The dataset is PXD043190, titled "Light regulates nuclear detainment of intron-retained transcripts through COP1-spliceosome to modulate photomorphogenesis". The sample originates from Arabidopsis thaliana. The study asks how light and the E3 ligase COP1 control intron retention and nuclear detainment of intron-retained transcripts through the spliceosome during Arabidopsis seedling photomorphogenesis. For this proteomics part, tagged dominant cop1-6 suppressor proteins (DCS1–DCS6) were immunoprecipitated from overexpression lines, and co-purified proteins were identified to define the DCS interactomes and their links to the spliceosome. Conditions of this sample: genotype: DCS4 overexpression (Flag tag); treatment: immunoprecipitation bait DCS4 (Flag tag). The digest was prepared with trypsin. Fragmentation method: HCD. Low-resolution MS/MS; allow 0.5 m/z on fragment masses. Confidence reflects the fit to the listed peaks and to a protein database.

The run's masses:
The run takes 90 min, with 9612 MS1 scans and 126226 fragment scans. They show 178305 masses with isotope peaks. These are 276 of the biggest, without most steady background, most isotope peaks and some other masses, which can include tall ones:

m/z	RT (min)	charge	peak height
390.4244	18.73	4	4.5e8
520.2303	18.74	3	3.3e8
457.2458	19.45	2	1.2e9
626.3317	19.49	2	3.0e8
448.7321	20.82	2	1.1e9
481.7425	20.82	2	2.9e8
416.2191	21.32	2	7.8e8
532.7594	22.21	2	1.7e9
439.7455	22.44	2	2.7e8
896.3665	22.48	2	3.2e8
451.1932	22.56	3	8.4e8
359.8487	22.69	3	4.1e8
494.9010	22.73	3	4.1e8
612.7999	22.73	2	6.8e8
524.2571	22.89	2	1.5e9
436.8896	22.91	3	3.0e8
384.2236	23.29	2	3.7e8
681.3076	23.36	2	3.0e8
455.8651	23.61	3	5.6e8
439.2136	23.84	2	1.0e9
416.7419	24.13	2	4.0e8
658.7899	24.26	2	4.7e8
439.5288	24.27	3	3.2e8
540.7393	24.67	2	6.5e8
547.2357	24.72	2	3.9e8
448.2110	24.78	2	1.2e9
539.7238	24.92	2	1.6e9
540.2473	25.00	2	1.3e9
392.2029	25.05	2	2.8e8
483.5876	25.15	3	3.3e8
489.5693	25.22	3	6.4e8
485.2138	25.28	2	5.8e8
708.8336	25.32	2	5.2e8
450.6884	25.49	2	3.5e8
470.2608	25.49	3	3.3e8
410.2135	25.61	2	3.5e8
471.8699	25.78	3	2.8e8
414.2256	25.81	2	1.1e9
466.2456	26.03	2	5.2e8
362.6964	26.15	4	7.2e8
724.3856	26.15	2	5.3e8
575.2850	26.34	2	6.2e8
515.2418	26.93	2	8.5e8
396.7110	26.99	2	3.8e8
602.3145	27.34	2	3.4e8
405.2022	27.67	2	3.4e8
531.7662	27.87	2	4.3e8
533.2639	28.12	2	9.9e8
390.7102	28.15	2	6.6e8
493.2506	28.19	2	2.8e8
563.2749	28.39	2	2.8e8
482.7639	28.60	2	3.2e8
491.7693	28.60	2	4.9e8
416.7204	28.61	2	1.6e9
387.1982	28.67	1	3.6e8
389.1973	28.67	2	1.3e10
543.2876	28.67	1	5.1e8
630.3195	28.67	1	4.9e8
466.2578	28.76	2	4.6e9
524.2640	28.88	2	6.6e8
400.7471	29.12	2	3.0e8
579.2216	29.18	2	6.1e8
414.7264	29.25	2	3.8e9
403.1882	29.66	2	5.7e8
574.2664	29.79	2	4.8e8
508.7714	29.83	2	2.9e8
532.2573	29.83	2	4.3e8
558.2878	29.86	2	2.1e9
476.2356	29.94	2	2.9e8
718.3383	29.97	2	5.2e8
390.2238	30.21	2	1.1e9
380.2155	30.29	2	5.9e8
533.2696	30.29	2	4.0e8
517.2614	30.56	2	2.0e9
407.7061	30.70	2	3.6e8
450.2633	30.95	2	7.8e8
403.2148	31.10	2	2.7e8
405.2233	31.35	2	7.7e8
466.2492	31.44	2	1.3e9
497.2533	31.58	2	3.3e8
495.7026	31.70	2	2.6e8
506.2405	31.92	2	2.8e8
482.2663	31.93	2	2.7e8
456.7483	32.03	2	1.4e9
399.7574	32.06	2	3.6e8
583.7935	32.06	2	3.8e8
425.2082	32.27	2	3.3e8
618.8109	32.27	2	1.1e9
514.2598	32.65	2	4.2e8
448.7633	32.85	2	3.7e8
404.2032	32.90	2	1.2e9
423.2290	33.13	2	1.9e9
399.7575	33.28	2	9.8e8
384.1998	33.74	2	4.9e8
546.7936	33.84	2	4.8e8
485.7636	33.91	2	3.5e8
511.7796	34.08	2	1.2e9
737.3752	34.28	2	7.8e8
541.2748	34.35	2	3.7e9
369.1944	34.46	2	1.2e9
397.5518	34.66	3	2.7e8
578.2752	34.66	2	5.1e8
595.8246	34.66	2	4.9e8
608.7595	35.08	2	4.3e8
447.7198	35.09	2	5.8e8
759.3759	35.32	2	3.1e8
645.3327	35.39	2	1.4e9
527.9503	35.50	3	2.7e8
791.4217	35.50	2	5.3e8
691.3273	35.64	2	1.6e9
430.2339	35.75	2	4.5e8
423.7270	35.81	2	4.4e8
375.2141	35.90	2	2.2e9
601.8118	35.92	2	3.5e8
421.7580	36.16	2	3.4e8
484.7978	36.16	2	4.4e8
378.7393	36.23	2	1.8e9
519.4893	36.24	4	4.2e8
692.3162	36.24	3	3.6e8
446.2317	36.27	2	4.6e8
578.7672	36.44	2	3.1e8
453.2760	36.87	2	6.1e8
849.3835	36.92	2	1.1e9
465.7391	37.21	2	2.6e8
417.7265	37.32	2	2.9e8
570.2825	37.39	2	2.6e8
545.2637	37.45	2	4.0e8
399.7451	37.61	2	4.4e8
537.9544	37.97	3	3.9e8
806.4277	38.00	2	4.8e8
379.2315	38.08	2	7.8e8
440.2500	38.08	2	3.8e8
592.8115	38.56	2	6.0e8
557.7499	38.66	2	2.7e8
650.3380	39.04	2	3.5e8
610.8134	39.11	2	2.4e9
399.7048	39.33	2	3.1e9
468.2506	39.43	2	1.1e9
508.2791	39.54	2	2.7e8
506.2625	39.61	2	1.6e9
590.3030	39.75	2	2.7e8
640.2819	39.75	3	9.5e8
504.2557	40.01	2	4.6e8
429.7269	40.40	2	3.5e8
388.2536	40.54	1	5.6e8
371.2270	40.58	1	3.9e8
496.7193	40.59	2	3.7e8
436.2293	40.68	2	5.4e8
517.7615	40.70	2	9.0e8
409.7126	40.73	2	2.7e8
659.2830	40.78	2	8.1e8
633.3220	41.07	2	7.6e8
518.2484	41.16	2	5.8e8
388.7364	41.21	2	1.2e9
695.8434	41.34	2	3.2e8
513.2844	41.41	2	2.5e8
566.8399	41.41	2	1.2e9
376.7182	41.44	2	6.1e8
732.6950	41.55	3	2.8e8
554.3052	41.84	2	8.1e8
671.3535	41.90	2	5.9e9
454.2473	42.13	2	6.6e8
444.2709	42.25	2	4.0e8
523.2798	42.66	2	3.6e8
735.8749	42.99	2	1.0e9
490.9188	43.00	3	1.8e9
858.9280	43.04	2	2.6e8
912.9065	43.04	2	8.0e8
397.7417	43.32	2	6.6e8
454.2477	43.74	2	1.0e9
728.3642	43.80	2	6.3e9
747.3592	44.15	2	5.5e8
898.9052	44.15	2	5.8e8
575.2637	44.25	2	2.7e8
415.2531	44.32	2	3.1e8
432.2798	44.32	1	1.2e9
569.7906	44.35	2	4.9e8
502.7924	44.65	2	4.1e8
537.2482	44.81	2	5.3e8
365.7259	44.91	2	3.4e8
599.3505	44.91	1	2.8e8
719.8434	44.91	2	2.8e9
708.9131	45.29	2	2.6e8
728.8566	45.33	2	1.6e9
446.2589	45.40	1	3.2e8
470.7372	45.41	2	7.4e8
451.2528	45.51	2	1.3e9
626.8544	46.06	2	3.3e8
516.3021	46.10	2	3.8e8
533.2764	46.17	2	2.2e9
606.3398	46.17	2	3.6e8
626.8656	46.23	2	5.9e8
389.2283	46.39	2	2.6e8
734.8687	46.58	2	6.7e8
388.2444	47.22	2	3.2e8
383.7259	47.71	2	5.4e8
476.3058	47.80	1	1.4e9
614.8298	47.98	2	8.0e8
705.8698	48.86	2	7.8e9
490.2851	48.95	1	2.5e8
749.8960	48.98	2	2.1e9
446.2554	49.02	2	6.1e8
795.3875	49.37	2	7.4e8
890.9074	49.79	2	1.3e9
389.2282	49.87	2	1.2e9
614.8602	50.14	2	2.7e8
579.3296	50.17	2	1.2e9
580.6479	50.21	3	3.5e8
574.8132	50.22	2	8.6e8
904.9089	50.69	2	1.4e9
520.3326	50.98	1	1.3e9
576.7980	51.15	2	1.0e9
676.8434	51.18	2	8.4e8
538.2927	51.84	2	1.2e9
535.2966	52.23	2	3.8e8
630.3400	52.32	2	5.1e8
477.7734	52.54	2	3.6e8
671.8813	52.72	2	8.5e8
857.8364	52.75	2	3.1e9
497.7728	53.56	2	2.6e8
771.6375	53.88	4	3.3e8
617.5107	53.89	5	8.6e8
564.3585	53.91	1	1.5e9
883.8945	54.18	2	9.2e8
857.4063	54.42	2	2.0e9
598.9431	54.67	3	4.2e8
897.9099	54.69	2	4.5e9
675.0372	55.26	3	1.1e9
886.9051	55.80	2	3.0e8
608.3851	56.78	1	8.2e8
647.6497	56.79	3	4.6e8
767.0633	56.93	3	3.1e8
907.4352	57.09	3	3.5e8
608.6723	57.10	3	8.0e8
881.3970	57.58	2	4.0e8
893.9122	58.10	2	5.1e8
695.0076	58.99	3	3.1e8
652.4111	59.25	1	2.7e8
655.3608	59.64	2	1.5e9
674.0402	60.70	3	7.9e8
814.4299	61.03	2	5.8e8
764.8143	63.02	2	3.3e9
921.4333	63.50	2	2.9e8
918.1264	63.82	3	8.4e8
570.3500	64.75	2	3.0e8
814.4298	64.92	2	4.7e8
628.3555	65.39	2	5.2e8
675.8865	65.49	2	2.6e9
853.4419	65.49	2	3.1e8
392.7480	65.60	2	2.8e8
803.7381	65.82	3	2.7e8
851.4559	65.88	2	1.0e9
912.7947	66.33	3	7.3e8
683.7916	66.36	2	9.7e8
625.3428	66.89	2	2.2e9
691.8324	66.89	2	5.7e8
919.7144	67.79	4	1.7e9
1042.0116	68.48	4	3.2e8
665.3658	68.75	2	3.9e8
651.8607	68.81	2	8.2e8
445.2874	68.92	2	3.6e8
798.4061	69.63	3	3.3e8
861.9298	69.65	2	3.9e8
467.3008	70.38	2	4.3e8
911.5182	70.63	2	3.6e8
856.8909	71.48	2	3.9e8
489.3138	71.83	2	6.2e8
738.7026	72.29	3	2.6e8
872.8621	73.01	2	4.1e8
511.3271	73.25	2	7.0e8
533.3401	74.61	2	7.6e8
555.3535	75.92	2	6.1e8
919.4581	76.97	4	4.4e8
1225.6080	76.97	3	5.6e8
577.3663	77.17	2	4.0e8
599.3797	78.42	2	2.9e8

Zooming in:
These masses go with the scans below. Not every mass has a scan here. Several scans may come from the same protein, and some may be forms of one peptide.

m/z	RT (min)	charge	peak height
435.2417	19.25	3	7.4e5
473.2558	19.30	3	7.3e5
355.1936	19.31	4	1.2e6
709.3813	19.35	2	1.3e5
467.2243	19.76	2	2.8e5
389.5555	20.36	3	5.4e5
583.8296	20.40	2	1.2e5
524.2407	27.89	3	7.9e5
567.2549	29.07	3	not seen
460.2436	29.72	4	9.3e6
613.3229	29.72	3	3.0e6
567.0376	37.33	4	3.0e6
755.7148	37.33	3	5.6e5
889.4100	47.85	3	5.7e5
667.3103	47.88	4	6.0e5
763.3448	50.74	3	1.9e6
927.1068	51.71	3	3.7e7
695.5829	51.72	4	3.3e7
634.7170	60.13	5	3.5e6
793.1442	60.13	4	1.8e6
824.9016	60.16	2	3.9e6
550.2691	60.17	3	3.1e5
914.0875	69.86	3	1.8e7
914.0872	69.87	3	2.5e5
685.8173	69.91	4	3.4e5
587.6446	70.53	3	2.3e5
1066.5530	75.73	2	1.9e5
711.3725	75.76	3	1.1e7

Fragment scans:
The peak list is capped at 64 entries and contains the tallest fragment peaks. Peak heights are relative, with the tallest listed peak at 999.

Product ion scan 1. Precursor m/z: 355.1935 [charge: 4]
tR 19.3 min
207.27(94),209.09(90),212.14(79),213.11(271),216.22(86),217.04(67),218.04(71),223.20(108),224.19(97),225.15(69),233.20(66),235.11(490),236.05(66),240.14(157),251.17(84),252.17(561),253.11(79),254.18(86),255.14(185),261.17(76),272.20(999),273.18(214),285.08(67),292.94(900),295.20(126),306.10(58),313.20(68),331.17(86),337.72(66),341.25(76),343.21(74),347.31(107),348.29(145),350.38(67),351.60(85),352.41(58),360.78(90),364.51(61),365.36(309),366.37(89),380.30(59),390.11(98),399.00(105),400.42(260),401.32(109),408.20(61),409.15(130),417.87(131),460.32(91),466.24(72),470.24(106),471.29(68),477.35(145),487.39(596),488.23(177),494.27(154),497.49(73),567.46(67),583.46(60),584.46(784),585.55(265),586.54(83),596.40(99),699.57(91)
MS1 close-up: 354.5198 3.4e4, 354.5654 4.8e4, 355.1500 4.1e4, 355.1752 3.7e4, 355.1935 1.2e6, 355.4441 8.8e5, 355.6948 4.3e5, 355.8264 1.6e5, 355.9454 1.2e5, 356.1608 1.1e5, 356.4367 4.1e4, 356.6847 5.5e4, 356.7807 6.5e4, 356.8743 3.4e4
Peptide call: NHLEKPDPSKPR (near certain)
Peak labels: 272.20 -> y2, 292.94 -> y5++, 584.46 -> y5, 487.39 -> y4, 252.17 -> b2, 365.36 -> b3, 585.55 -> y5 isotope, 400.42 -> y3, 488.23 -> y4 isotope, 494.27 -> b4, 348.29 -> b3-NH3, 417.87 -> b7++, 347.31 -> b3-H2O, 399.00 -> y7++, 699.57 -> y6, 366.37 -> b3 isotope, 350.38 -> y6++

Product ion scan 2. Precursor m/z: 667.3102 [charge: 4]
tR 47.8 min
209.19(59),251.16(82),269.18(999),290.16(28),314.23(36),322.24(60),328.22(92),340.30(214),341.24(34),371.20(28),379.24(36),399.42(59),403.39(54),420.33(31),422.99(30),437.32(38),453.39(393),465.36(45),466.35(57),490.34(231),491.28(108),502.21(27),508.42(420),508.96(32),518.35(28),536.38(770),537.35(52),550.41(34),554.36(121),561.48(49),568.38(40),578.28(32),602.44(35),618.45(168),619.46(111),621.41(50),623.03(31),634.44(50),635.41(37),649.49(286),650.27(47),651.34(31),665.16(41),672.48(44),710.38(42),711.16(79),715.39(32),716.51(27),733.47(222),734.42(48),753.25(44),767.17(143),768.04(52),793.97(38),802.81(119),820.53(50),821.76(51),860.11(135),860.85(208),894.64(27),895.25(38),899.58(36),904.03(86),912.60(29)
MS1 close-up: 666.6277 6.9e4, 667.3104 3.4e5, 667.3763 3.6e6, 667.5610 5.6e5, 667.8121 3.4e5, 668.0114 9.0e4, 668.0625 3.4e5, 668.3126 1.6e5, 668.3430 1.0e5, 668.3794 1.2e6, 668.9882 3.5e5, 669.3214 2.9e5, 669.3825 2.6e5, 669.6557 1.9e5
Peptide call: GIAHSPAWFEAHDLADSQDGASIDR (near certain)
Peak labels: 490.34 -> y4, 733.47 -> y7, 618.45 -> y6, 767.17 -> b14++, 860.11 -> b16++, 802.81 -> b15++, 466.35 -> b5, 403.39 -> y3, 634.44 -> b7, 820.53 -> b8, 561.48 -> y5, 734.42 -> y7 isotope, 379.24 -> b4, 290.16 -> y2

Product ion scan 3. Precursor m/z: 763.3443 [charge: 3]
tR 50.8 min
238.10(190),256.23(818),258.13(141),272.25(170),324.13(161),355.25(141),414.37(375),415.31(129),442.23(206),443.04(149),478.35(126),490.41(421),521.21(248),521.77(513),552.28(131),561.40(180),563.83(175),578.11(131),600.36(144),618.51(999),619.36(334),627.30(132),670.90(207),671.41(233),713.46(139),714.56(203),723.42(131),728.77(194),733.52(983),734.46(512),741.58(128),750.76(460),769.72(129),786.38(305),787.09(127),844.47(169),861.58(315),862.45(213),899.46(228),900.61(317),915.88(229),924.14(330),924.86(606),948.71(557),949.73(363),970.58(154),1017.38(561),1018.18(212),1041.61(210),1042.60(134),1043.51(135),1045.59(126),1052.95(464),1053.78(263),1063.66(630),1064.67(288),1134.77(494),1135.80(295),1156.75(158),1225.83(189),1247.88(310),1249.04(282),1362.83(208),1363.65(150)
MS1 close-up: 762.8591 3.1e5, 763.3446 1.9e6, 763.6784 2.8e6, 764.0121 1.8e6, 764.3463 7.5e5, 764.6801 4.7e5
Compared with scan 2, this peptide measures about 378.20 Da lighter. The peaks in common include that scan's y4, y6 and y7. Shifted by that mass, divided by the ion's charge: scan 2's b7 to 256.23 (b3 here), b14++ to 578.11 (b10++ here), b16++ to 670.90 (b12++ here).
Peptide call: SPAWFEAHDLADSQDGASIDR (near certain)
Peak labels: 618.51 -> y6, 733.52 -> y7, 256.23 -> b3, 1063.66 -> y10, 1017.38 -> y18++, 948.71 -> y9, 734.46 -> y7 isotope, 1134.77 -> y11, 1052.95 -> y19++, 750.76 -> y14++, 490.41 -> y4, 949.73 -> y9 isotope, 619.36 -> y6 isotope, 924.14 -> y17++, 861.58 -> y8, 1247.88 -> y12, 1135.80 -> y11 isotope, 1064.67 -> y10 isotope, 1249.04 -> y12 isotope, 862.45 -> y8 isotope, 1041.61 -> b9, 1362.83 -> y13, 670.90 -> b12++, 714.56 -> b13++, 1225.83 -> b11, 561.40 -> y5 or a5, 1363.65 -> y13 isotope, 1042.60 -> b9 isotope, 578.11 -> b10++, 769.72 -> b14-H2O++, 741.58 -> y14-H2O++, 1045.59 -> y10-H2O

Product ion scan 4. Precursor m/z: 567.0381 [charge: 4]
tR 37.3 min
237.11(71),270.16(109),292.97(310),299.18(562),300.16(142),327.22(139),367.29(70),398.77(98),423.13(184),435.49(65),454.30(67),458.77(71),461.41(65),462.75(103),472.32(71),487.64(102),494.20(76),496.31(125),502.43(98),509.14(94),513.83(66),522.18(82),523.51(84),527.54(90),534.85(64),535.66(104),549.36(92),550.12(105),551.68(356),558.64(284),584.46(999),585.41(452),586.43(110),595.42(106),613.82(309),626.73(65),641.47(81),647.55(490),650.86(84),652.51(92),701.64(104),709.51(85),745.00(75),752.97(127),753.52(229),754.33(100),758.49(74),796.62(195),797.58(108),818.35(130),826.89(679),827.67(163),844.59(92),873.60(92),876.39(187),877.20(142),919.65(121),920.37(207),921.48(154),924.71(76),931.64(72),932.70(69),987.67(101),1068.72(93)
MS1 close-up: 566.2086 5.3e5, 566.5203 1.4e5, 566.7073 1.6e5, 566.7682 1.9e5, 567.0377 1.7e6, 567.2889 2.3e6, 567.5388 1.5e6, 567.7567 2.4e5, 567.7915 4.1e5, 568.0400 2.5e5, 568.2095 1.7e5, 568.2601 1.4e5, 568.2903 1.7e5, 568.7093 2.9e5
Relative to scan 1, the neutral mass is about 847.38 Da heavier. Recurring here: scan 1's y5, y5++ and y7++.
Peptide call: YYTSVFSNHLEKPDPSKPR (near certain)
Peak labels: 584.46 -> y5, 826.89 -> y14++, 299.18 -> a2, 585.41 -> y5 isotope, 551.68 -> y14+++, 292.97 -> y5++, 613.82 -> y16+++, 796.62 -> y7, 876.39 -> y15++, 327.22 -> b2, 752.97 -> y13++, 919.65 -> y16++, 797.58 -> y7 isotope, 398.77 -> y7++, 652.51 -> y11++, 527.54 -> y9++, 709.51 -> y12++, 435.49 -> y11+++

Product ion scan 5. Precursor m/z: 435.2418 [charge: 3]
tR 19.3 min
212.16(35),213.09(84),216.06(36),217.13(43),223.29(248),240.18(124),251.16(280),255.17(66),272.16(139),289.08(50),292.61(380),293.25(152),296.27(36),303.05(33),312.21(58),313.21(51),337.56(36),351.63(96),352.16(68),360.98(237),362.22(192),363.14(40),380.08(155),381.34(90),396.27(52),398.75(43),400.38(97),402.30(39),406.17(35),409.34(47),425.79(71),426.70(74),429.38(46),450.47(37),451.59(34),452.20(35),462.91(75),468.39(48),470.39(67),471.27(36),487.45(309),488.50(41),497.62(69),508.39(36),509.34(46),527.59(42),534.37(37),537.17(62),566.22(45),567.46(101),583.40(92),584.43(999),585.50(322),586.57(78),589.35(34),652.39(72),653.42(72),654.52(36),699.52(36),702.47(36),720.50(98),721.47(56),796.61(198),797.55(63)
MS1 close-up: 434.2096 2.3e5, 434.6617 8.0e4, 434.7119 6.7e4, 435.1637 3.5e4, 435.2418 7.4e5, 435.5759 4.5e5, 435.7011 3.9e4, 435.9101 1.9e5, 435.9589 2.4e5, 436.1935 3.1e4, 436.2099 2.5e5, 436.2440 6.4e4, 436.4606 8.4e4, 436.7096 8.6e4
Against scan 1, the neutral mass is about 114.04 Da lighter. Shared peaks include scan 1's y2, y3, y4, y5, y5++ and y6. Shifted by that mass, divided by the ion's charge: scan 1's b3 to 251.16 (b2 here), b4 to 380.08 (b3 here), b7++ to 360.98 (b6++ here).
Peptide call: HLEKPDPSKPR (near certain)
Peak labels: 584.43 -> y5, 292.61 -> y5++, 585.50 -> y5 isotope, 487.45 -> y4, 251.16 -> b2, 223.29 -> a2, 360.98 -> b6++, 796.61 -> y7, 380.08 -> b3, 272.16 -> y2, 567.46 -> y5-NH3, 720.50 -> b6, 400.38 -> y3, 797.55 -> y7 isotope, 721.47 -> b6 isotope, 488.50 -> y4 isotope, 699.52 -> y6, 508.39 -> b4

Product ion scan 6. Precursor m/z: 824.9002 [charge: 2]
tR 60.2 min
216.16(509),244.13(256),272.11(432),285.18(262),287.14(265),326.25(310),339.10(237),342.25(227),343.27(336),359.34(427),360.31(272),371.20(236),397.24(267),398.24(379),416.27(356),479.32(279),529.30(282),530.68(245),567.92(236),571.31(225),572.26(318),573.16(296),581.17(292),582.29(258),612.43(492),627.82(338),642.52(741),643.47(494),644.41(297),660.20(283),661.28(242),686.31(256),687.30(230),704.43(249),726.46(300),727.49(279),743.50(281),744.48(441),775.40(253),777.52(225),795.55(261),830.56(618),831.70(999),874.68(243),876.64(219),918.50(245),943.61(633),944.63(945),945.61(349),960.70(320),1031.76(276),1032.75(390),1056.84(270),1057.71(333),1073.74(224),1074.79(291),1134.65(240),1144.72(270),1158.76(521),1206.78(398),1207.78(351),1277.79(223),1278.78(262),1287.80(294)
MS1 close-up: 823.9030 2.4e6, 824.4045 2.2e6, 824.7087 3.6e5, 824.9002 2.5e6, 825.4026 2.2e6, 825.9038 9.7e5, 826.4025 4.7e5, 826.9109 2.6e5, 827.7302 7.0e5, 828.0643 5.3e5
Peptide call: GVSQAGVQFYHDLID (likely)
Peak labels: 216.16 -> a3, 612.43 -> y5, 1206.78 -> y10, 1207.78 -> y10 isotope, 581.17 -> b7-H2O, 244.13 -> b3, 775.40 -> y6, 342.25 -> y3-H2O, 1277.79 -> y11

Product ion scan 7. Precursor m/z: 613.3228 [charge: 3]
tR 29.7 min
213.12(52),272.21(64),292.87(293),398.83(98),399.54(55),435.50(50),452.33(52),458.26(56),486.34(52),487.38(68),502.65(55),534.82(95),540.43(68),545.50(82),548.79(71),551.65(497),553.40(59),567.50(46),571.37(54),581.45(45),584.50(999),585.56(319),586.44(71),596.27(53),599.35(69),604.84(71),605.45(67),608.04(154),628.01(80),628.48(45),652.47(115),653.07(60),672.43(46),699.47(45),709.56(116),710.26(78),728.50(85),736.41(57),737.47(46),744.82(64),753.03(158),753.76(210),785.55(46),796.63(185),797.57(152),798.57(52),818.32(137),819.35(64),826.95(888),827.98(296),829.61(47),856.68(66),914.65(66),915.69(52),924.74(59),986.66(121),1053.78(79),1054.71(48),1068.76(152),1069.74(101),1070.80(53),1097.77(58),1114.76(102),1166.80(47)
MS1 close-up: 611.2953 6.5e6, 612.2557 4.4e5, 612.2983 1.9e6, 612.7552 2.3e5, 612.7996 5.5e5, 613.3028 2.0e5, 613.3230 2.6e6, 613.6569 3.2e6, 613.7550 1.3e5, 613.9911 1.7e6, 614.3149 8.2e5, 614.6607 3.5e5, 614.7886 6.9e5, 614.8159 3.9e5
Compared with scan 1, the neutral mass is about 420.20 Da heavier. Shared peaks include scan 1's y2, y4, y5, y5++, y6 and y7++. Shifted by that mass, divided by the ion's charge: that scan's b2 to 672.43 (b6 here), b3 to 785.55 (b7 here), b4 to 914.65 (b8 here), b7++ to 628.01 (b11++ here).
Peptide call: SVFSNHLEKPDPSKPR (near certain)
Peak labels: 584.50 -> y5, 551.65 -> y14+++, 585.56 -> y5 isotope, 292.87 -> y5++, 796.63 -> y7, 753.03 -> y13++, 709.56 -> y12++, 652.47 -> y11++, 398.83 -> y7++, 628.01 -> b11++, 1053.78 -> y9, 487.38 -> y4, 914.65 -> b8, 272.21 -> y2, 924.74 -> y8, 1054.71 -> y9 isotope, 1166.80 -> y10, 567.50 -> y5-NH3, 672.43 -> b6, 785.55 -> b7, 699.47 -> y6

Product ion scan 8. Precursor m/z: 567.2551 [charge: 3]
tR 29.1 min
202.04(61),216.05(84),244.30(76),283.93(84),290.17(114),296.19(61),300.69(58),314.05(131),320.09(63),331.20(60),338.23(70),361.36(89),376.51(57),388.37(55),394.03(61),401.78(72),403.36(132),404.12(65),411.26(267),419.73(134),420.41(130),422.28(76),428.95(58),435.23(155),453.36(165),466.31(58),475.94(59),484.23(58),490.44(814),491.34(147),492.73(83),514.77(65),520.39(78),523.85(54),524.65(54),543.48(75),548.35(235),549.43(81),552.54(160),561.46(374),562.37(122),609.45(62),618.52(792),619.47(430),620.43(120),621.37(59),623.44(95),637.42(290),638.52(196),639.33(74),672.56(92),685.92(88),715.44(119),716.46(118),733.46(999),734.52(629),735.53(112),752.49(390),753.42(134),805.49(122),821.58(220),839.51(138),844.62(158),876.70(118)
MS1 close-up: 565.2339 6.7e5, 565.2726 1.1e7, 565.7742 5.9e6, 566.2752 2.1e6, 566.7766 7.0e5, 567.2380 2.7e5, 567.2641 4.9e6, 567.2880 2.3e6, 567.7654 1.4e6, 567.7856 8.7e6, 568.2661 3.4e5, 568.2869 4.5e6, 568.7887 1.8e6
Compared with scan 3, the neutral mass is about 588.27 Da lighter. The peaks in common include scan 3's y4, y6 and y7. Moved by the same mass, divided by the ion's charge: scan 3's b9 to 453.36 (b4 here), b10++ to 283.93 (b5++ here), b11 to 637.42 (b6 here), b13++ to 420.41 (b8++ here).
Peptide call: EAHDLADSQDGASIDR (near certain)
Peak labels: 733.46 -> y7, 490.44 -> y4, 618.52 -> y6, 752.49 -> b7, 561.46 -> y5, 637.42 -> b6, 548.35 -> b5-H2O, 453.36 -> b4, 435.23 -> b4-H2O, 491.34 -> y4 isotope, 839.51 -> b8, 753.42 -> b7 isotope, 403.36 -> y3, 420.41 -> b8++, 562.37 -> y5 isotope, 715.44 -> y7-H2O, 290.17 -> y2, 283.93 -> b5++, 549.43 -> b5-H2O isotope, 543.48 -> y5-H2O, 338.23 -> b3, 609.45 -> a6

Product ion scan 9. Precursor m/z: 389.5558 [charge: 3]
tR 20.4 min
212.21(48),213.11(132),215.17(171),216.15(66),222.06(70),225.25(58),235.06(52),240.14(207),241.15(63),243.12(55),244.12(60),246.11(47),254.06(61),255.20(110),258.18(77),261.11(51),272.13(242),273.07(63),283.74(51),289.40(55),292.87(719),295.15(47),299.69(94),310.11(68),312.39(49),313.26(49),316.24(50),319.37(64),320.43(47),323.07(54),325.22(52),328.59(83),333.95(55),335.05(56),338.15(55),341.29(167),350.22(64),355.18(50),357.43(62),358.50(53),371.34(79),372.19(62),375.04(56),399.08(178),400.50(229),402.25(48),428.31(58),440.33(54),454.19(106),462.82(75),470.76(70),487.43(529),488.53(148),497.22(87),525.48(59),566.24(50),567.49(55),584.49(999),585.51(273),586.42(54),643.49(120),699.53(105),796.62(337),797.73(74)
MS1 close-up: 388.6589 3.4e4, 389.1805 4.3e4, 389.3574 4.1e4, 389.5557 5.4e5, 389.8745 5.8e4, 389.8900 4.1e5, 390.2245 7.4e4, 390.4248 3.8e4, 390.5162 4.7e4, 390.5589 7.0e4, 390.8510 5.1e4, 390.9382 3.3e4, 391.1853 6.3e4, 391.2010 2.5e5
Compared with scan 5, the neutral mass is about 137.06 Da lighter. The peaks in common include that scan's y3, y4, y5, y5++, y6 and y7. Moved by the same mass: scan 5's b4 to 371.34 (b3 here).
Peptide call: LEKPDPSKPR (near certain)
Peak labels: 584.49 -> y5, 292.87 -> y5++, 487.43 -> y4, 796.62 -> y7, 585.51 -> y5 isotope, 400.50 -> y3, 399.08 -> y7++, 215.17 -> a2, 488.53 -> y4 isotope, 255.20 -> y2-NH3, 699.53 -> y6, 497.22 -> b9++, 371.34 -> b3, 797.73 -> y7 isotope, 225.25 -> b2-H2O

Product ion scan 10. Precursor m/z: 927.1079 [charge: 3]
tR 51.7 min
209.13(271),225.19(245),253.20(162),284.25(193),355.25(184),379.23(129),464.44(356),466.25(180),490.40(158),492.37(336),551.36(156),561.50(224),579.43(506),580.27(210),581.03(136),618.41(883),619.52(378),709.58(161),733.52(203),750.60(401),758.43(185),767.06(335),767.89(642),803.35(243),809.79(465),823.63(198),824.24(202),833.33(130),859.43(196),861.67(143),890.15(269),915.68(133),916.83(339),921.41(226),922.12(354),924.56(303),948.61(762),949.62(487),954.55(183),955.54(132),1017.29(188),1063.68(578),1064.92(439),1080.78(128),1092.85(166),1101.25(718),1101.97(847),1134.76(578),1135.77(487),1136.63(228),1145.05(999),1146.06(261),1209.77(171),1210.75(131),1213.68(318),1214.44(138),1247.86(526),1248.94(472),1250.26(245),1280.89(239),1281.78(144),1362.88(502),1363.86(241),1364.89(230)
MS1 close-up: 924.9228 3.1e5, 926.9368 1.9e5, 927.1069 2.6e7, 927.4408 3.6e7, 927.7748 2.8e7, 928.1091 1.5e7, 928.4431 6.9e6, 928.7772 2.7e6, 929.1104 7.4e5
Against scan 2, the neutral mass is about 113.09 Da heavier. Shared peaks include that scan's y4, y5, y6 and y7. Moved by the same mass, divided by the ion's charge: that scan's b4 to 492.37 (b5 here), b5 to 579.43 (b6 here), b14++ to 823.63 (b15++ here), b15++ to 859.43 (b16++ here), b16++ to 916.83 (b17++ here).
Peptide call: IGIAHSPAWFEAHDLADSQDGASIDR (near certain)
Peak labels: 618.41 -> y6, 948.61 -> y9, 1101.25 -> y20++, 1134.76 -> y11, 1063.68 -> y10, 1247.86 -> y12, 579.43 -> b6, 1362.88 -> y13, 949.62 -> y9 isotope, 1135.77 -> y11 isotope, 750.60 -> y14++, 619.52 -> y6 isotope, 916.83 -> b17++, 492.37 -> b5, 767.06 -> b14++, 1363.86 -> y13 isotope, 1280.89 -> b12, 921.41 -> prec-H2O+++, 561.50 -> y5, 580.27 -> b6 isotope, 733.52 -> y7, 823.63 -> b15++, 859.43 -> b16++, 284.25 -> b3, 1017.29 -> y18++, 355.25 -> b4, 1209.77 -> b11, 709.58 -> b13++, 490.40 -> y4, 1281.78 -> b12 isotope, 861.67 -> y8, 915.68 -> b9-H2O or y17-NH3++, 1210.75 -> b11 isotope, 1080.78 -> b10

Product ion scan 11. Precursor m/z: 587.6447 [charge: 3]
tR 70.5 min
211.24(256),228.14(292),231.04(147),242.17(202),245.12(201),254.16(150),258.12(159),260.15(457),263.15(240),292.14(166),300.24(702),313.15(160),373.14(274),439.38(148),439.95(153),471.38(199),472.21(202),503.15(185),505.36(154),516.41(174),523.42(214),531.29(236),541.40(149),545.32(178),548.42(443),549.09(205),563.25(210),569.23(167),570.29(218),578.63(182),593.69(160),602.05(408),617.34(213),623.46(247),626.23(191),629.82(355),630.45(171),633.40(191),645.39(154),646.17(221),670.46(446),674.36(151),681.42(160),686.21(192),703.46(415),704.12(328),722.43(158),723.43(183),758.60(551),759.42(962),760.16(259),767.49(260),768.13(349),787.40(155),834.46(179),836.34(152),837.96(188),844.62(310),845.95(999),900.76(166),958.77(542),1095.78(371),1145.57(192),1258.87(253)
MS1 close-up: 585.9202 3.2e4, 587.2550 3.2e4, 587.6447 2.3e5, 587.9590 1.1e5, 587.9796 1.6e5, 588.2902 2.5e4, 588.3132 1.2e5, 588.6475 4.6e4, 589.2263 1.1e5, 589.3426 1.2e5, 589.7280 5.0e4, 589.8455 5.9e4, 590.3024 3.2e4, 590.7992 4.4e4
Peptide call: AGVQFYHDLIDELIK (near certain)
Peak labels: 958.77 -> y8, 260.15 -> y2, 548.42 -> y9++, 703.46 -> y11++, 1095.78 -> y9, 629.82 -> y10++, 228.14 -> b3, 373.14 -> y3, 767.49 -> y12++, 1258.87 -> y10, 617.34 -> y5, 242.17 -> y2-H2O, 503.15 -> b5, 545.32 -> y13+++, 516.41 -> b9++

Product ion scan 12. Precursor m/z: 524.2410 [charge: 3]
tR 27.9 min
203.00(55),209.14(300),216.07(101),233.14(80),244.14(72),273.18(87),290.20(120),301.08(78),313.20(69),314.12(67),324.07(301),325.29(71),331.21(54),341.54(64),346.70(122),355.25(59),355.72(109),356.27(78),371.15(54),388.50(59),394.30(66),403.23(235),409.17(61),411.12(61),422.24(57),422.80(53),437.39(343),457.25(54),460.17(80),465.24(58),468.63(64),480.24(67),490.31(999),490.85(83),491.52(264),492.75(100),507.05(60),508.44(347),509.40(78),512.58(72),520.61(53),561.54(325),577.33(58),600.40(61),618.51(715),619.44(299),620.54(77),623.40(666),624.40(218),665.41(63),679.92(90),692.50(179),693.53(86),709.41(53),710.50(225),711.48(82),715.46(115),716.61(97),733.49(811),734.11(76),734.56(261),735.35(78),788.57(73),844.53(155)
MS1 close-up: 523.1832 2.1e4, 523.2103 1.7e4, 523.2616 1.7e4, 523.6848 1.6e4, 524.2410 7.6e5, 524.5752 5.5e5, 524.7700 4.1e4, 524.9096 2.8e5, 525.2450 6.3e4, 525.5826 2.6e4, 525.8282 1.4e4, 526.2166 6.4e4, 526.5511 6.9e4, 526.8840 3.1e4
Against scan 8, this peptide measures about 129.04 Da lighter. Recurring here: that scan's y2, y3, y4, y5, y6 and y7. Shifted by that mass: scan 8's b3 to 209.14 (b2 here), b4 to 324.07 (b3 here), b6 to 508.44 (b5 here), b7 to 623.40 (b6 here), b8 to 710.50 (b7 here).
Peptide call: AHDLADSQDGASIDR (near certain)
Peak labels: 490.31 -> y4, 733.49 -> y7, 618.51 -> y6, 623.40 -> b6, 508.44 -> b5, 437.39 -> b4, 561.54 -> y5, 324.07 -> b3, 209.14 -> b2, 619.44 -> y6 isotope, 403.23 -> y3, 710.50 -> b7, 692.50 -> b7-H2O, 844.53 -> y8-NH3, 290.20 -> y2, 355.72 -> b7++, 273.18 -> y2-NH3, 693.53 -> b7-H2O isotope, 711.48 -> b7 isotope, 509.40 -> b5 isotope, 600.40 -> y6-H2O

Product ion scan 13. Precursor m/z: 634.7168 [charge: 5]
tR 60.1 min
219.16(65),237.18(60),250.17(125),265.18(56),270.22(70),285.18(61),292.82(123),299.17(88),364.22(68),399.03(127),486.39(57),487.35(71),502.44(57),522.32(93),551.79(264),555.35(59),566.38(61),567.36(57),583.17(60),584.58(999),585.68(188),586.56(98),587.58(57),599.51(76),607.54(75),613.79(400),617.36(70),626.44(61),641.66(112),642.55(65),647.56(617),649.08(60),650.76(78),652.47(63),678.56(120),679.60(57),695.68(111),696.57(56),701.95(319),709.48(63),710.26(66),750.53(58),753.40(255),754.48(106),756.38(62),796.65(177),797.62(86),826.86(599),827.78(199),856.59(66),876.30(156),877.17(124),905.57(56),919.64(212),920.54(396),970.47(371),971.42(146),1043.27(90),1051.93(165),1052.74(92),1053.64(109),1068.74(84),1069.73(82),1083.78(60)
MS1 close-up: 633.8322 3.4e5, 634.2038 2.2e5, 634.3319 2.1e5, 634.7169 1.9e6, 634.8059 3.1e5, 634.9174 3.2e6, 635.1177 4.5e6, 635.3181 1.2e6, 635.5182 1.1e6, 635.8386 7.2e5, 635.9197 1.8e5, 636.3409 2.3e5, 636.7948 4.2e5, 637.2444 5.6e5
Compared with scan 4, this peptide measures about 904.42 Da heavier. Recurring here: that scan's y5++, y7, y7++, y14++, y14+++, y15++, y16++ and y16+++.
Peptide call: ASTDFVGLNYYTSVFSNHLEKPDPSKPR (near certain)
Peak labels: 584.58 -> y5, 826.86 -> y14++, 613.79 -> y16+++, 970.47 -> y17++, 551.79 -> y14+++, 919.64 -> y16++, 585.68 -> y5 isotope, 796.65 -> y7, 1051.93 -> y18++, 876.30 -> y15++, 399.03 -> y7++, 292.82 -> y5++, 678.56 -> b7, 1053.64 -> y9, 522.32 -> b5, 797.62 -> y7 isotope, 1068.74 -> b10, 487.35 -> y4, 679.60 -> b7 isotope, 905.57 -> b9

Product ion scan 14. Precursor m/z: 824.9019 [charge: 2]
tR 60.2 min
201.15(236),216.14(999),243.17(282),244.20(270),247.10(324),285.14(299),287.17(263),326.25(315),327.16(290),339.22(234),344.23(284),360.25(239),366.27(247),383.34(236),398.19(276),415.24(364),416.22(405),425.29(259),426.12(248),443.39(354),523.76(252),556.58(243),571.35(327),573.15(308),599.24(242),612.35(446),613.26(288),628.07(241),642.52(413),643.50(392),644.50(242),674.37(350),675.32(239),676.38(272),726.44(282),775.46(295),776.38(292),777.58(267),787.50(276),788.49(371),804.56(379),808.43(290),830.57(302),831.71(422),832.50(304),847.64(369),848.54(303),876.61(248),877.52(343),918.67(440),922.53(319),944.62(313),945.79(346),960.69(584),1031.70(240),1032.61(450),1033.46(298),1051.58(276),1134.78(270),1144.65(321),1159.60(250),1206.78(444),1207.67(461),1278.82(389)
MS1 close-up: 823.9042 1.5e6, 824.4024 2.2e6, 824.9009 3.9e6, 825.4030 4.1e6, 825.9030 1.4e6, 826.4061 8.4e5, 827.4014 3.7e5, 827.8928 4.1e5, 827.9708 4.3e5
Peptide call: GVSQAGVQFYHDLID (near certain)
Peak labels: 216.14 -> a3, 612.35 -> y5, 1206.78 -> y10, 443.39 -> b5, 247.10 -> y2, 922.53 -> y7, 775.46 -> y6, 344.23 -> a4, 425.29 -> b5-H2O, 599.24 -> b7, 360.25 -> y3

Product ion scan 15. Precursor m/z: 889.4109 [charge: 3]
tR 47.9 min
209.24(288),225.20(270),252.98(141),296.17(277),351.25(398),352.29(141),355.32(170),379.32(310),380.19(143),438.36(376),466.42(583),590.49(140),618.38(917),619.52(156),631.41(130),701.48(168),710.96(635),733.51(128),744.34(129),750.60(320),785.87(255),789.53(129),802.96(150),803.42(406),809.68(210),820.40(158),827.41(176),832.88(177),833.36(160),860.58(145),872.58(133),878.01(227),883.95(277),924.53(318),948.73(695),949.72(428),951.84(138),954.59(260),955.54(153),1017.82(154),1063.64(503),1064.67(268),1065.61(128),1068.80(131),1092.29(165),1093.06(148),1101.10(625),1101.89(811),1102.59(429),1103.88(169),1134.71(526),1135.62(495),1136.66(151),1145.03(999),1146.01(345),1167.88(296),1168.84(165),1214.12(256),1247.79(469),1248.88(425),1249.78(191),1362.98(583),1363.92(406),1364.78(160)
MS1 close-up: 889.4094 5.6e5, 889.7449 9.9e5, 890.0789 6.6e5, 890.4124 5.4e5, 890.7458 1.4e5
Same neutral mass as scan 2, at another charge and at about the same time. Shared peaks include scan 2's b4, b5, b8, y6 and y7.
Peptide call: GIAHSPAWFEAHDLADSQDGASIDR (near certain)
Peak labels: 618.38 -> y6, 948.73 -> y9, 1101.10 -> y20++, 466.42 -> b5, 1362.98 -> y13, 1134.71 -> y11, 1063.64 -> y10, 1247.79 -> y12, 949.72 -> y9 isotope, 1363.92 -> y13 isotope, 750.60 -> y14++, 379.32 -> b4, 1167.88 -> b11, 1064.67 -> y10 isotope, 785.87 -> y15++, 701.48 -> b13-H2O++, 1092.29 -> y20-H2O++, 1168.84 -> b11 isotope, 820.40 -> b8, 619.52 -> y6 isotope, 1068.80 -> a10, 733.51 -> y7

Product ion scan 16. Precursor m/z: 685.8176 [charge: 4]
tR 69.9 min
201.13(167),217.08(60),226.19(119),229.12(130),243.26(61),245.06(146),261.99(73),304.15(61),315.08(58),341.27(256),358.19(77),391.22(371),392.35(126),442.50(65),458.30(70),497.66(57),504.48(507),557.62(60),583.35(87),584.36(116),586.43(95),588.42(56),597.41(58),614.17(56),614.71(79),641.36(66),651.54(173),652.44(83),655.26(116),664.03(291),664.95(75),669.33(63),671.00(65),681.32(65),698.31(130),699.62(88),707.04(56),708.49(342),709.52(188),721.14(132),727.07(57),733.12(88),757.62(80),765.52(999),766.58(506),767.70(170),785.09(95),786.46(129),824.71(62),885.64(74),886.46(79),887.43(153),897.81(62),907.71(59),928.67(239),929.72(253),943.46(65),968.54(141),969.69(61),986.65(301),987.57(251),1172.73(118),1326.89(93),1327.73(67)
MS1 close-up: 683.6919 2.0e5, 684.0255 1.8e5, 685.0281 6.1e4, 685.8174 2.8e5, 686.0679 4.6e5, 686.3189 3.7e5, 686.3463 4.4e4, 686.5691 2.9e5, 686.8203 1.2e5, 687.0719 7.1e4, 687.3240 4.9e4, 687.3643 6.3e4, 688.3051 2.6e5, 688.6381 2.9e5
Peptide call: VTVFHWDTPQDLEDEYGGFLSER (near certain)
Peak labels: 765.52 -> y7, 504.48 -> y4, 766.58 -> y7 isotope, 391.22 -> y3, 708.49 -> y6, 986.65 -> b8, 664.03 -> b11++, 928.67 -> y8 or y16++, 709.52 -> y6 isotope, 651.54 -> y5, 968.54 -> b8-H2O, 392.35 -> y3 isotope, 1172.73 -> y10, 584.36 -> b5, 785.09 -> b13++, 1326.89 -> b11, 652.44 -> y5 isotope, 885.64 -> b7, 1327.73 -> b11 isotope, 969.69 -> b8-H2O isotope

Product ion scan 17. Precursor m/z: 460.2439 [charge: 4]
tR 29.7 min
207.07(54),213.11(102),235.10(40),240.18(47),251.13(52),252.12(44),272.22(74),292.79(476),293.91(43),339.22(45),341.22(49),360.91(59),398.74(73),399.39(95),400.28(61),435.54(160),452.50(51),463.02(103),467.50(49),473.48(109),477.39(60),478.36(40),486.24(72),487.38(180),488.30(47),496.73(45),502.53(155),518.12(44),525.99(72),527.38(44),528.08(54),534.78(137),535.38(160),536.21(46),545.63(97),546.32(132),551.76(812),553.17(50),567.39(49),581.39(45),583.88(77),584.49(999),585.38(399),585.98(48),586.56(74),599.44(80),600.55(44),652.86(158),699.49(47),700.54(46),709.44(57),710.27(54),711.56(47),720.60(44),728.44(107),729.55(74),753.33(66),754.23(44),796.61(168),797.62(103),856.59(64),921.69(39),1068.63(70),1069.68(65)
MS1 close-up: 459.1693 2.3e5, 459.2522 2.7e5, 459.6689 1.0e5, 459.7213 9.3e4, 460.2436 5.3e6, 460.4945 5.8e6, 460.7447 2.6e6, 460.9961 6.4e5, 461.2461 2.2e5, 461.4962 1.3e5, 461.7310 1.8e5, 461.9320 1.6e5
The same neutral mass as scan 7, at another charge and at about the same time. Recurring here: that scan's y2, y4, y5, y5++, y6, y7, y12++ and y14+++.
Peptide call: SVFSNHLEKPDPSKPR (near certain)
Peak labels: 584.49 -> y5, 551.76 -> y14+++, 292.79 -> y5++, 585.38 -> y5 isotope, 487.38 -> y4, 796.61 -> y7, 435.54 -> y11+++, 535.38 -> b5, 502.53 -> y13+++, 473.48 -> y12+++, 463.02 -> y8++, 797.62 -> y7 isotope, 545.63 -> y14-H2O+++, 583.88 -> y10++, 272.22 -> y2, 709.44 -> y12++, 567.39 -> y5-NH3, 699.49 -> y6, 488.30 -> y4 isotope, 536.21 -> b5 isotope, 527.38 -> y9++

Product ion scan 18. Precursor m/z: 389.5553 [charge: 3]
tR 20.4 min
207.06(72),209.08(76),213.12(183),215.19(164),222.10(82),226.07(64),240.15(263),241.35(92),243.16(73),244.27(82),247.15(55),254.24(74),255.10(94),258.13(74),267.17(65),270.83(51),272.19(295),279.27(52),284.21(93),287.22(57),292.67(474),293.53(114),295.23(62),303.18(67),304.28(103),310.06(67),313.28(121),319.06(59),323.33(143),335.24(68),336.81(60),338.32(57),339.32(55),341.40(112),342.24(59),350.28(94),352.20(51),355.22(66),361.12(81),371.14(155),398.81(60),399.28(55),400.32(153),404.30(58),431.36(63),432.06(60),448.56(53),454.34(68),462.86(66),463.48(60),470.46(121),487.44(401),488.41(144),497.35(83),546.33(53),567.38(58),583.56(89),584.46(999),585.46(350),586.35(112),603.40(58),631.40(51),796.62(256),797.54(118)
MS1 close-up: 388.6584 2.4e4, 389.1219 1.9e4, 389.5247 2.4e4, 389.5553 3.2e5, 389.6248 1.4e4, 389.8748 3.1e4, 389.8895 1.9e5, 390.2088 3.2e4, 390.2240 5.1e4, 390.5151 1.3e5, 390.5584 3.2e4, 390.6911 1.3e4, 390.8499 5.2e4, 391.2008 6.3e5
Same precursor as scan 9 and at about the same time. The peaks in common include scan 9's b3, y3, y4, y5, y7 and y7++.
Peptide call: LEKPDPSKPR (near certain)
Peak labels: 584.46 -> y5, 487.44 -> y4, 585.46 -> y5 isotope, 272.19 -> y2, 796.62 -> y7, 215.19 -> a2, 371.14 -> b3, 400.32 -> y3, 488.41 -> y4 isotope, 470.46 -> y4-NH3, 797.54 -> y7 isotope, 350.28 -> y6++, 583.56 -> b5, 244.27 -> y4++, 243.16 -> b2, 462.86 -> y8++, 398.81 -> y7++

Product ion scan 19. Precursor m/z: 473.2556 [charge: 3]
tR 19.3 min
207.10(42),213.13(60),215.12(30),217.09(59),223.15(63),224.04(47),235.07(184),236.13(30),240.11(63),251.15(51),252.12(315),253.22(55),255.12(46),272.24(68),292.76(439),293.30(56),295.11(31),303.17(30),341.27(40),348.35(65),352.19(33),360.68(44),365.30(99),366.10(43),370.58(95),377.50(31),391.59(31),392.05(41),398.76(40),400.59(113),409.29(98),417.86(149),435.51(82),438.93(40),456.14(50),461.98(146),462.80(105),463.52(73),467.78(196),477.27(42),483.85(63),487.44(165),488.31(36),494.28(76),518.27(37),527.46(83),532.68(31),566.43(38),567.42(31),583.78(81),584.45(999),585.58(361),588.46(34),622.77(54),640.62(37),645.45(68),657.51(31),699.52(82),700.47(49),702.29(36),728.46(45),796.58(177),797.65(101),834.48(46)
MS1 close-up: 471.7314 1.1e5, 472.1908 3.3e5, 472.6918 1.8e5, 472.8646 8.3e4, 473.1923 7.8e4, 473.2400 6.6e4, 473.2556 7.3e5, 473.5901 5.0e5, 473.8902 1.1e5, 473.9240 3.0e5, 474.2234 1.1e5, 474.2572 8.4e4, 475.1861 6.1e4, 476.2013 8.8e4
Same neutral mass as scan 1, in a different charge state and at about the same time. Recurring here: that scan's b3, b4, b7++, y2, y4, y5, y5++ and y6.
Peptide call: NHLEKPDPSKPR (near certain)
Peak labels: 584.45 -> y5, 292.76 -> y5++, 585.58 -> y5 isotope, 252.12 -> b2, 796.58 -> y7, 487.44 -> y4, 417.86 -> b7++, 797.65 -> y7 isotope, 365.30 -> b3, 527.46 -> y9++, 699.52 -> y6, 435.51 -> y11+++, 583.78 -> y10++, 494.28 -> b4, 272.24 -> y2, 700.47 -> y6 isotope, 834.48 -> b7, 477.27 -> b4-NH3, 566.43 -> y5-H2O, 488.31 -> y4 isotope

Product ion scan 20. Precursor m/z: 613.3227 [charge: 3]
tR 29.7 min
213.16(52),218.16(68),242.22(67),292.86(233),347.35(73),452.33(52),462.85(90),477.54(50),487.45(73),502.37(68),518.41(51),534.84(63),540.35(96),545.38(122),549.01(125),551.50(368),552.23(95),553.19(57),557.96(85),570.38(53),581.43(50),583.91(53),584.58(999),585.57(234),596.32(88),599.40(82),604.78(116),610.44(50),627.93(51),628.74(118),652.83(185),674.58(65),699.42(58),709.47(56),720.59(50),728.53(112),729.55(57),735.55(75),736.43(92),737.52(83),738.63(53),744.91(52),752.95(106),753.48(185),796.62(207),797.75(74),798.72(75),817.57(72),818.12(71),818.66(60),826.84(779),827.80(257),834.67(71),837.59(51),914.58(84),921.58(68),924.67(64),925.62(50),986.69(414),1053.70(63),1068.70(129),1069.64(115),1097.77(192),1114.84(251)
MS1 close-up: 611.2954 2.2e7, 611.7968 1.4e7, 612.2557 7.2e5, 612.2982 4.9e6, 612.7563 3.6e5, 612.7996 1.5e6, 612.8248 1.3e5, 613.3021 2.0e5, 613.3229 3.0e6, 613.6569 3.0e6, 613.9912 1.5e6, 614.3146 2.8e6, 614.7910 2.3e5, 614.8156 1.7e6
Same neutral mass as scan 17, in a different charge state and at about the same time. Recurring here: scan 17's y4, y5++, y6, y7, y8++, y10++, y12++ and y14+++.
Peptide call: SVFSNHLEKPDPSKPR (near certain)
Peak labels: 584.58 -> y5 or y15+++, 826.84 -> y14++, 551.50 -> y14+++, 292.86 -> y5++, 796.62 -> y7, 652.83 -> y11++, 752.95 -> y13++, 462.85 -> y8++, 914.58 -> b8, 797.75 -> y7 isotope, 487.45 -> y4, 924.67 -> y8, 1053.70 -> y9, 699.42 -> y6, 709.47 -> y12++, 583.91 -> y10++, 570.38 -> b10++, 627.93 -> b11++

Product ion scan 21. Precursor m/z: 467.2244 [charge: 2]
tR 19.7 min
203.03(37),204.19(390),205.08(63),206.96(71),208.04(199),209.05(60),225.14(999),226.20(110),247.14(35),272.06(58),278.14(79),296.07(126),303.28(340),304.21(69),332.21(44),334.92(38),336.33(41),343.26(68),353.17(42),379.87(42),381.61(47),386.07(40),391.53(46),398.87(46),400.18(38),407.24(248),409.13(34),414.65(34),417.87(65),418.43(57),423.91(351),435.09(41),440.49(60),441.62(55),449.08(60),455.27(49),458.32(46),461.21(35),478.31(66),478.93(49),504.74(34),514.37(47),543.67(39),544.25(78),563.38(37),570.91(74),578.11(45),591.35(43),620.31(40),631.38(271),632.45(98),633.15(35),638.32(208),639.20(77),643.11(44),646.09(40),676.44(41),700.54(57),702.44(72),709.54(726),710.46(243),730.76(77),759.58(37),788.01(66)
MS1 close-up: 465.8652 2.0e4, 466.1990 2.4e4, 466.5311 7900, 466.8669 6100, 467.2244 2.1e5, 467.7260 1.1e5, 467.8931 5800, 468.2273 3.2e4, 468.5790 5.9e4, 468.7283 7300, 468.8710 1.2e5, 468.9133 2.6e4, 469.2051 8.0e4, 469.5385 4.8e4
Peptide call: SHAGYDVGK (near certain)
Peak labels: 225.14 -> b2, 709.54 -> y7, 204.19 -> y2, 423.91 -> y8++, 303.28 -> y3, 631.38 -> b6, 710.46 -> y7 isotope, 638.32 -> y6, 208.04 -> b2-NH3, 296.07 -> b3, 632.45 -> b6 isotope, 278.14 -> b3-H2O, 639.20 -> y6 isotope, 353.17 -> b4, 620.31 -> y6-H2O, 563.38 -> y5-H2O

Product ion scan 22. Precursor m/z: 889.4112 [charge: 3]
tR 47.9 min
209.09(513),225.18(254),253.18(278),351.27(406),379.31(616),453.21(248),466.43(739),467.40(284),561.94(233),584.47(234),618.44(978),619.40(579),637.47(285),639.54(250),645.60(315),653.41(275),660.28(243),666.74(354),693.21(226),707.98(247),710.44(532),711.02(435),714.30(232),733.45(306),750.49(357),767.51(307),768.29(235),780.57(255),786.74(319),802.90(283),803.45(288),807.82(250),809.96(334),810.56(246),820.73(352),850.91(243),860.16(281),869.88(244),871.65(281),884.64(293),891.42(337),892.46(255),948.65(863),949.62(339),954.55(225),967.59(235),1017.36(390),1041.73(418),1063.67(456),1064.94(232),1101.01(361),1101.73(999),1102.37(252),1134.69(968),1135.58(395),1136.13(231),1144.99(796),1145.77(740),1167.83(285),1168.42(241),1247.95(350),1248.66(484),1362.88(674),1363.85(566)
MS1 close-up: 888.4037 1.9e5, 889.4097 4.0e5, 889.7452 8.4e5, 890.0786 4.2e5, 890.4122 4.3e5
Same neutral mass as scan 2, at another charge and at about the same time. Shared peaks include scan 2's b4, b5, b8, b16++, y6 and y7.
Peptide call: GIAHSPAWFEAHDLADSQDGASIDR (near certain)
Peak labels: 618.44 -> y6, 1134.69 -> y11, 948.65 -> y9, 1144.99 -> y21++, 466.43 -> b5, 1362.88 -> y13, 379.31 -> b4, 1363.85 -> y13 isotope, 710.44 -> b13++, 1248.66 -> y23++, 1063.67 -> y10, 1135.58 -> y11 isotope, 1017.36 -> y18++, 1101.01 -> y20++, 750.49 -> y14++, 820.73 -> b8, 1247.95 -> y12, 949.62 -> y9 isotope, 645.60 -> b18+++, 733.45 -> y7, 1167.83 -> b11, 467.40 -> b5 isotope, 860.16 -> b16++, 967.59 -> b9 or b18++, 584.47 -> b11++

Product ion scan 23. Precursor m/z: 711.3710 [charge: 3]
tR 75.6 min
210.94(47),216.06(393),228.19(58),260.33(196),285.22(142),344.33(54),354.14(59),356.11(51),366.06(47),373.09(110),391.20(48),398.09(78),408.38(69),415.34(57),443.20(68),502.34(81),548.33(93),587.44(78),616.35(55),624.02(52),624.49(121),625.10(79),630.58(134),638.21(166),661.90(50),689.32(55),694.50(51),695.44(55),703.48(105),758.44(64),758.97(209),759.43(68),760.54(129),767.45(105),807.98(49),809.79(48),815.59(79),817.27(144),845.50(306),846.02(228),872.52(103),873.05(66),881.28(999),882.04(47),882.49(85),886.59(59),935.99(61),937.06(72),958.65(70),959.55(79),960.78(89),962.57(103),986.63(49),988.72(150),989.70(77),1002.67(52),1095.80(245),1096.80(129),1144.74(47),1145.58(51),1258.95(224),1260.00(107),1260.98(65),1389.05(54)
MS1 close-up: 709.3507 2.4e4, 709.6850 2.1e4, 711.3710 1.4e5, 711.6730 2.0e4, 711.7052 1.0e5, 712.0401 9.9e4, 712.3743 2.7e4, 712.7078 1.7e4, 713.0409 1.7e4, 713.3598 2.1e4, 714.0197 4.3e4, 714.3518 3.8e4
Against scan 11, this peptide measures about 371.18 Da heavier. Shared peaks include that scan's y2, y8, y9, y9++, y10, y11++ and y12++.
Peptide call: GVSQAGVQFYHDLIDELIK (near certain)
Peak labels: 881.28 -> y15++, 216.06 -> a3, 845.50 -> y14++, 1095.80 -> y9, 1258.95 -> y10, 260.33 -> y2, 988.72 -> y17++, 817.27 -> y13++, 1096.80 -> y9 isotope, 1260.00 -> y10 isotope, 767.45 -> y12++, 703.48 -> y11++, 548.33 -> y9++, 502.34 -> y4, 937.06 -> b17++, 958.65 -> y8, 443.20 -> b5, 344.33 -> a4, 694.50 -> y11-H2O++

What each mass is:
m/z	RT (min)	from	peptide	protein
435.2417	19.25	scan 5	HLEKPDPSKPR	BGLU23
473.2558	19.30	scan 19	NHLEKPDPSKPR	BGLU23
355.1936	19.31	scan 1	NHLEKPDPSKPR	BGLU23
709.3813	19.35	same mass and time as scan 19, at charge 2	NHLEKPDPSKPR	BGLU23
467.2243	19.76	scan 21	SHAGYDVGK	BGLU23
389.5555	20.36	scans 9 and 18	LEKPDPSKPR	BGLU23
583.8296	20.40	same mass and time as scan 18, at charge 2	LEKPDPSKPR	BGLU23
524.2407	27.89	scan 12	AHDLADSQDGASIDR	BGLU23
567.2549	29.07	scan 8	EAHDLADSQDGASIDR	BGLU23
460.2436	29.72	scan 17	SVFSNHLEKPDPSKPR	BGLU23
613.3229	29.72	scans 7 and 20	SVFSNHLEKPDPSKPR	BGLU23
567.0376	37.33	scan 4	YYTSVFSNHLEKPDPSKPR	BGLU23
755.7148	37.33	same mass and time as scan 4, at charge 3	YYTSVFSNHLEKPDPSKPR	BGLU23
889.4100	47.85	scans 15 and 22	GIAHSPAWFEAHDLADSQDGASIDR	BGLU23
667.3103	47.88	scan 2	GIAHSPAWFEAHDLADSQDGASIDR	BGLU23
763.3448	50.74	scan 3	SPAWFEAHDLADSQDGASIDR	BGLU23
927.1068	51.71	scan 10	IGIAHSPAWFEAHDLADSQDGASIDR	BGLU23
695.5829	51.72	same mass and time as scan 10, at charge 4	IGIAHSPAWFEAHDLADSQDGASIDR	BGLU23
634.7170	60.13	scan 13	ASTDFVGLNYYTSVFSNHLEKPDPSKPR	BGLU23
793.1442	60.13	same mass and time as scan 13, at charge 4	ASTDFVGLNYYTSVFSNHLEKPDPSKPR	BGLU23
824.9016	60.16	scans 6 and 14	GVSQAGVQFYHDLID	BGLU23
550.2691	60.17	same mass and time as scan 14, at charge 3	GVSQAGVQFYHDLID	BGLU23
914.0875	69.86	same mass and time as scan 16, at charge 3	VTVFHWDTPQDLEDEYGGFLSER	BGLU23
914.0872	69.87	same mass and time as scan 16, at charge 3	VTVFHWDTPQDLEDEYGGFLSER	BGLU23
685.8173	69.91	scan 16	VTVFHWDTPQDLEDEYGGFLSER	BGLU23
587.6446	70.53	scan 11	AGVQFYHDLIDELIK	BGLU23
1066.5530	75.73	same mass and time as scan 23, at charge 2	GVSQAGVQFYHDLIDELIK	BGLU23
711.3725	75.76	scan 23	GVSQAGVQFYHDLIDELIK	BGLU23

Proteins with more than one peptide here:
- Scans 1, 2, 3, 4, 5, 7, 8, 9, 10, 11, 12, 13, 14, 15, 16, 17, 18, 19, 20, 21, 22 and 23: 16 peptides of Beta-glucosidase 23 (BGLU23, Q9SR37). These scans cover residues 128-146, 153-175, 208-216, 268-293 and 336-363 of its 524 residues. Scan 6 may belong here too.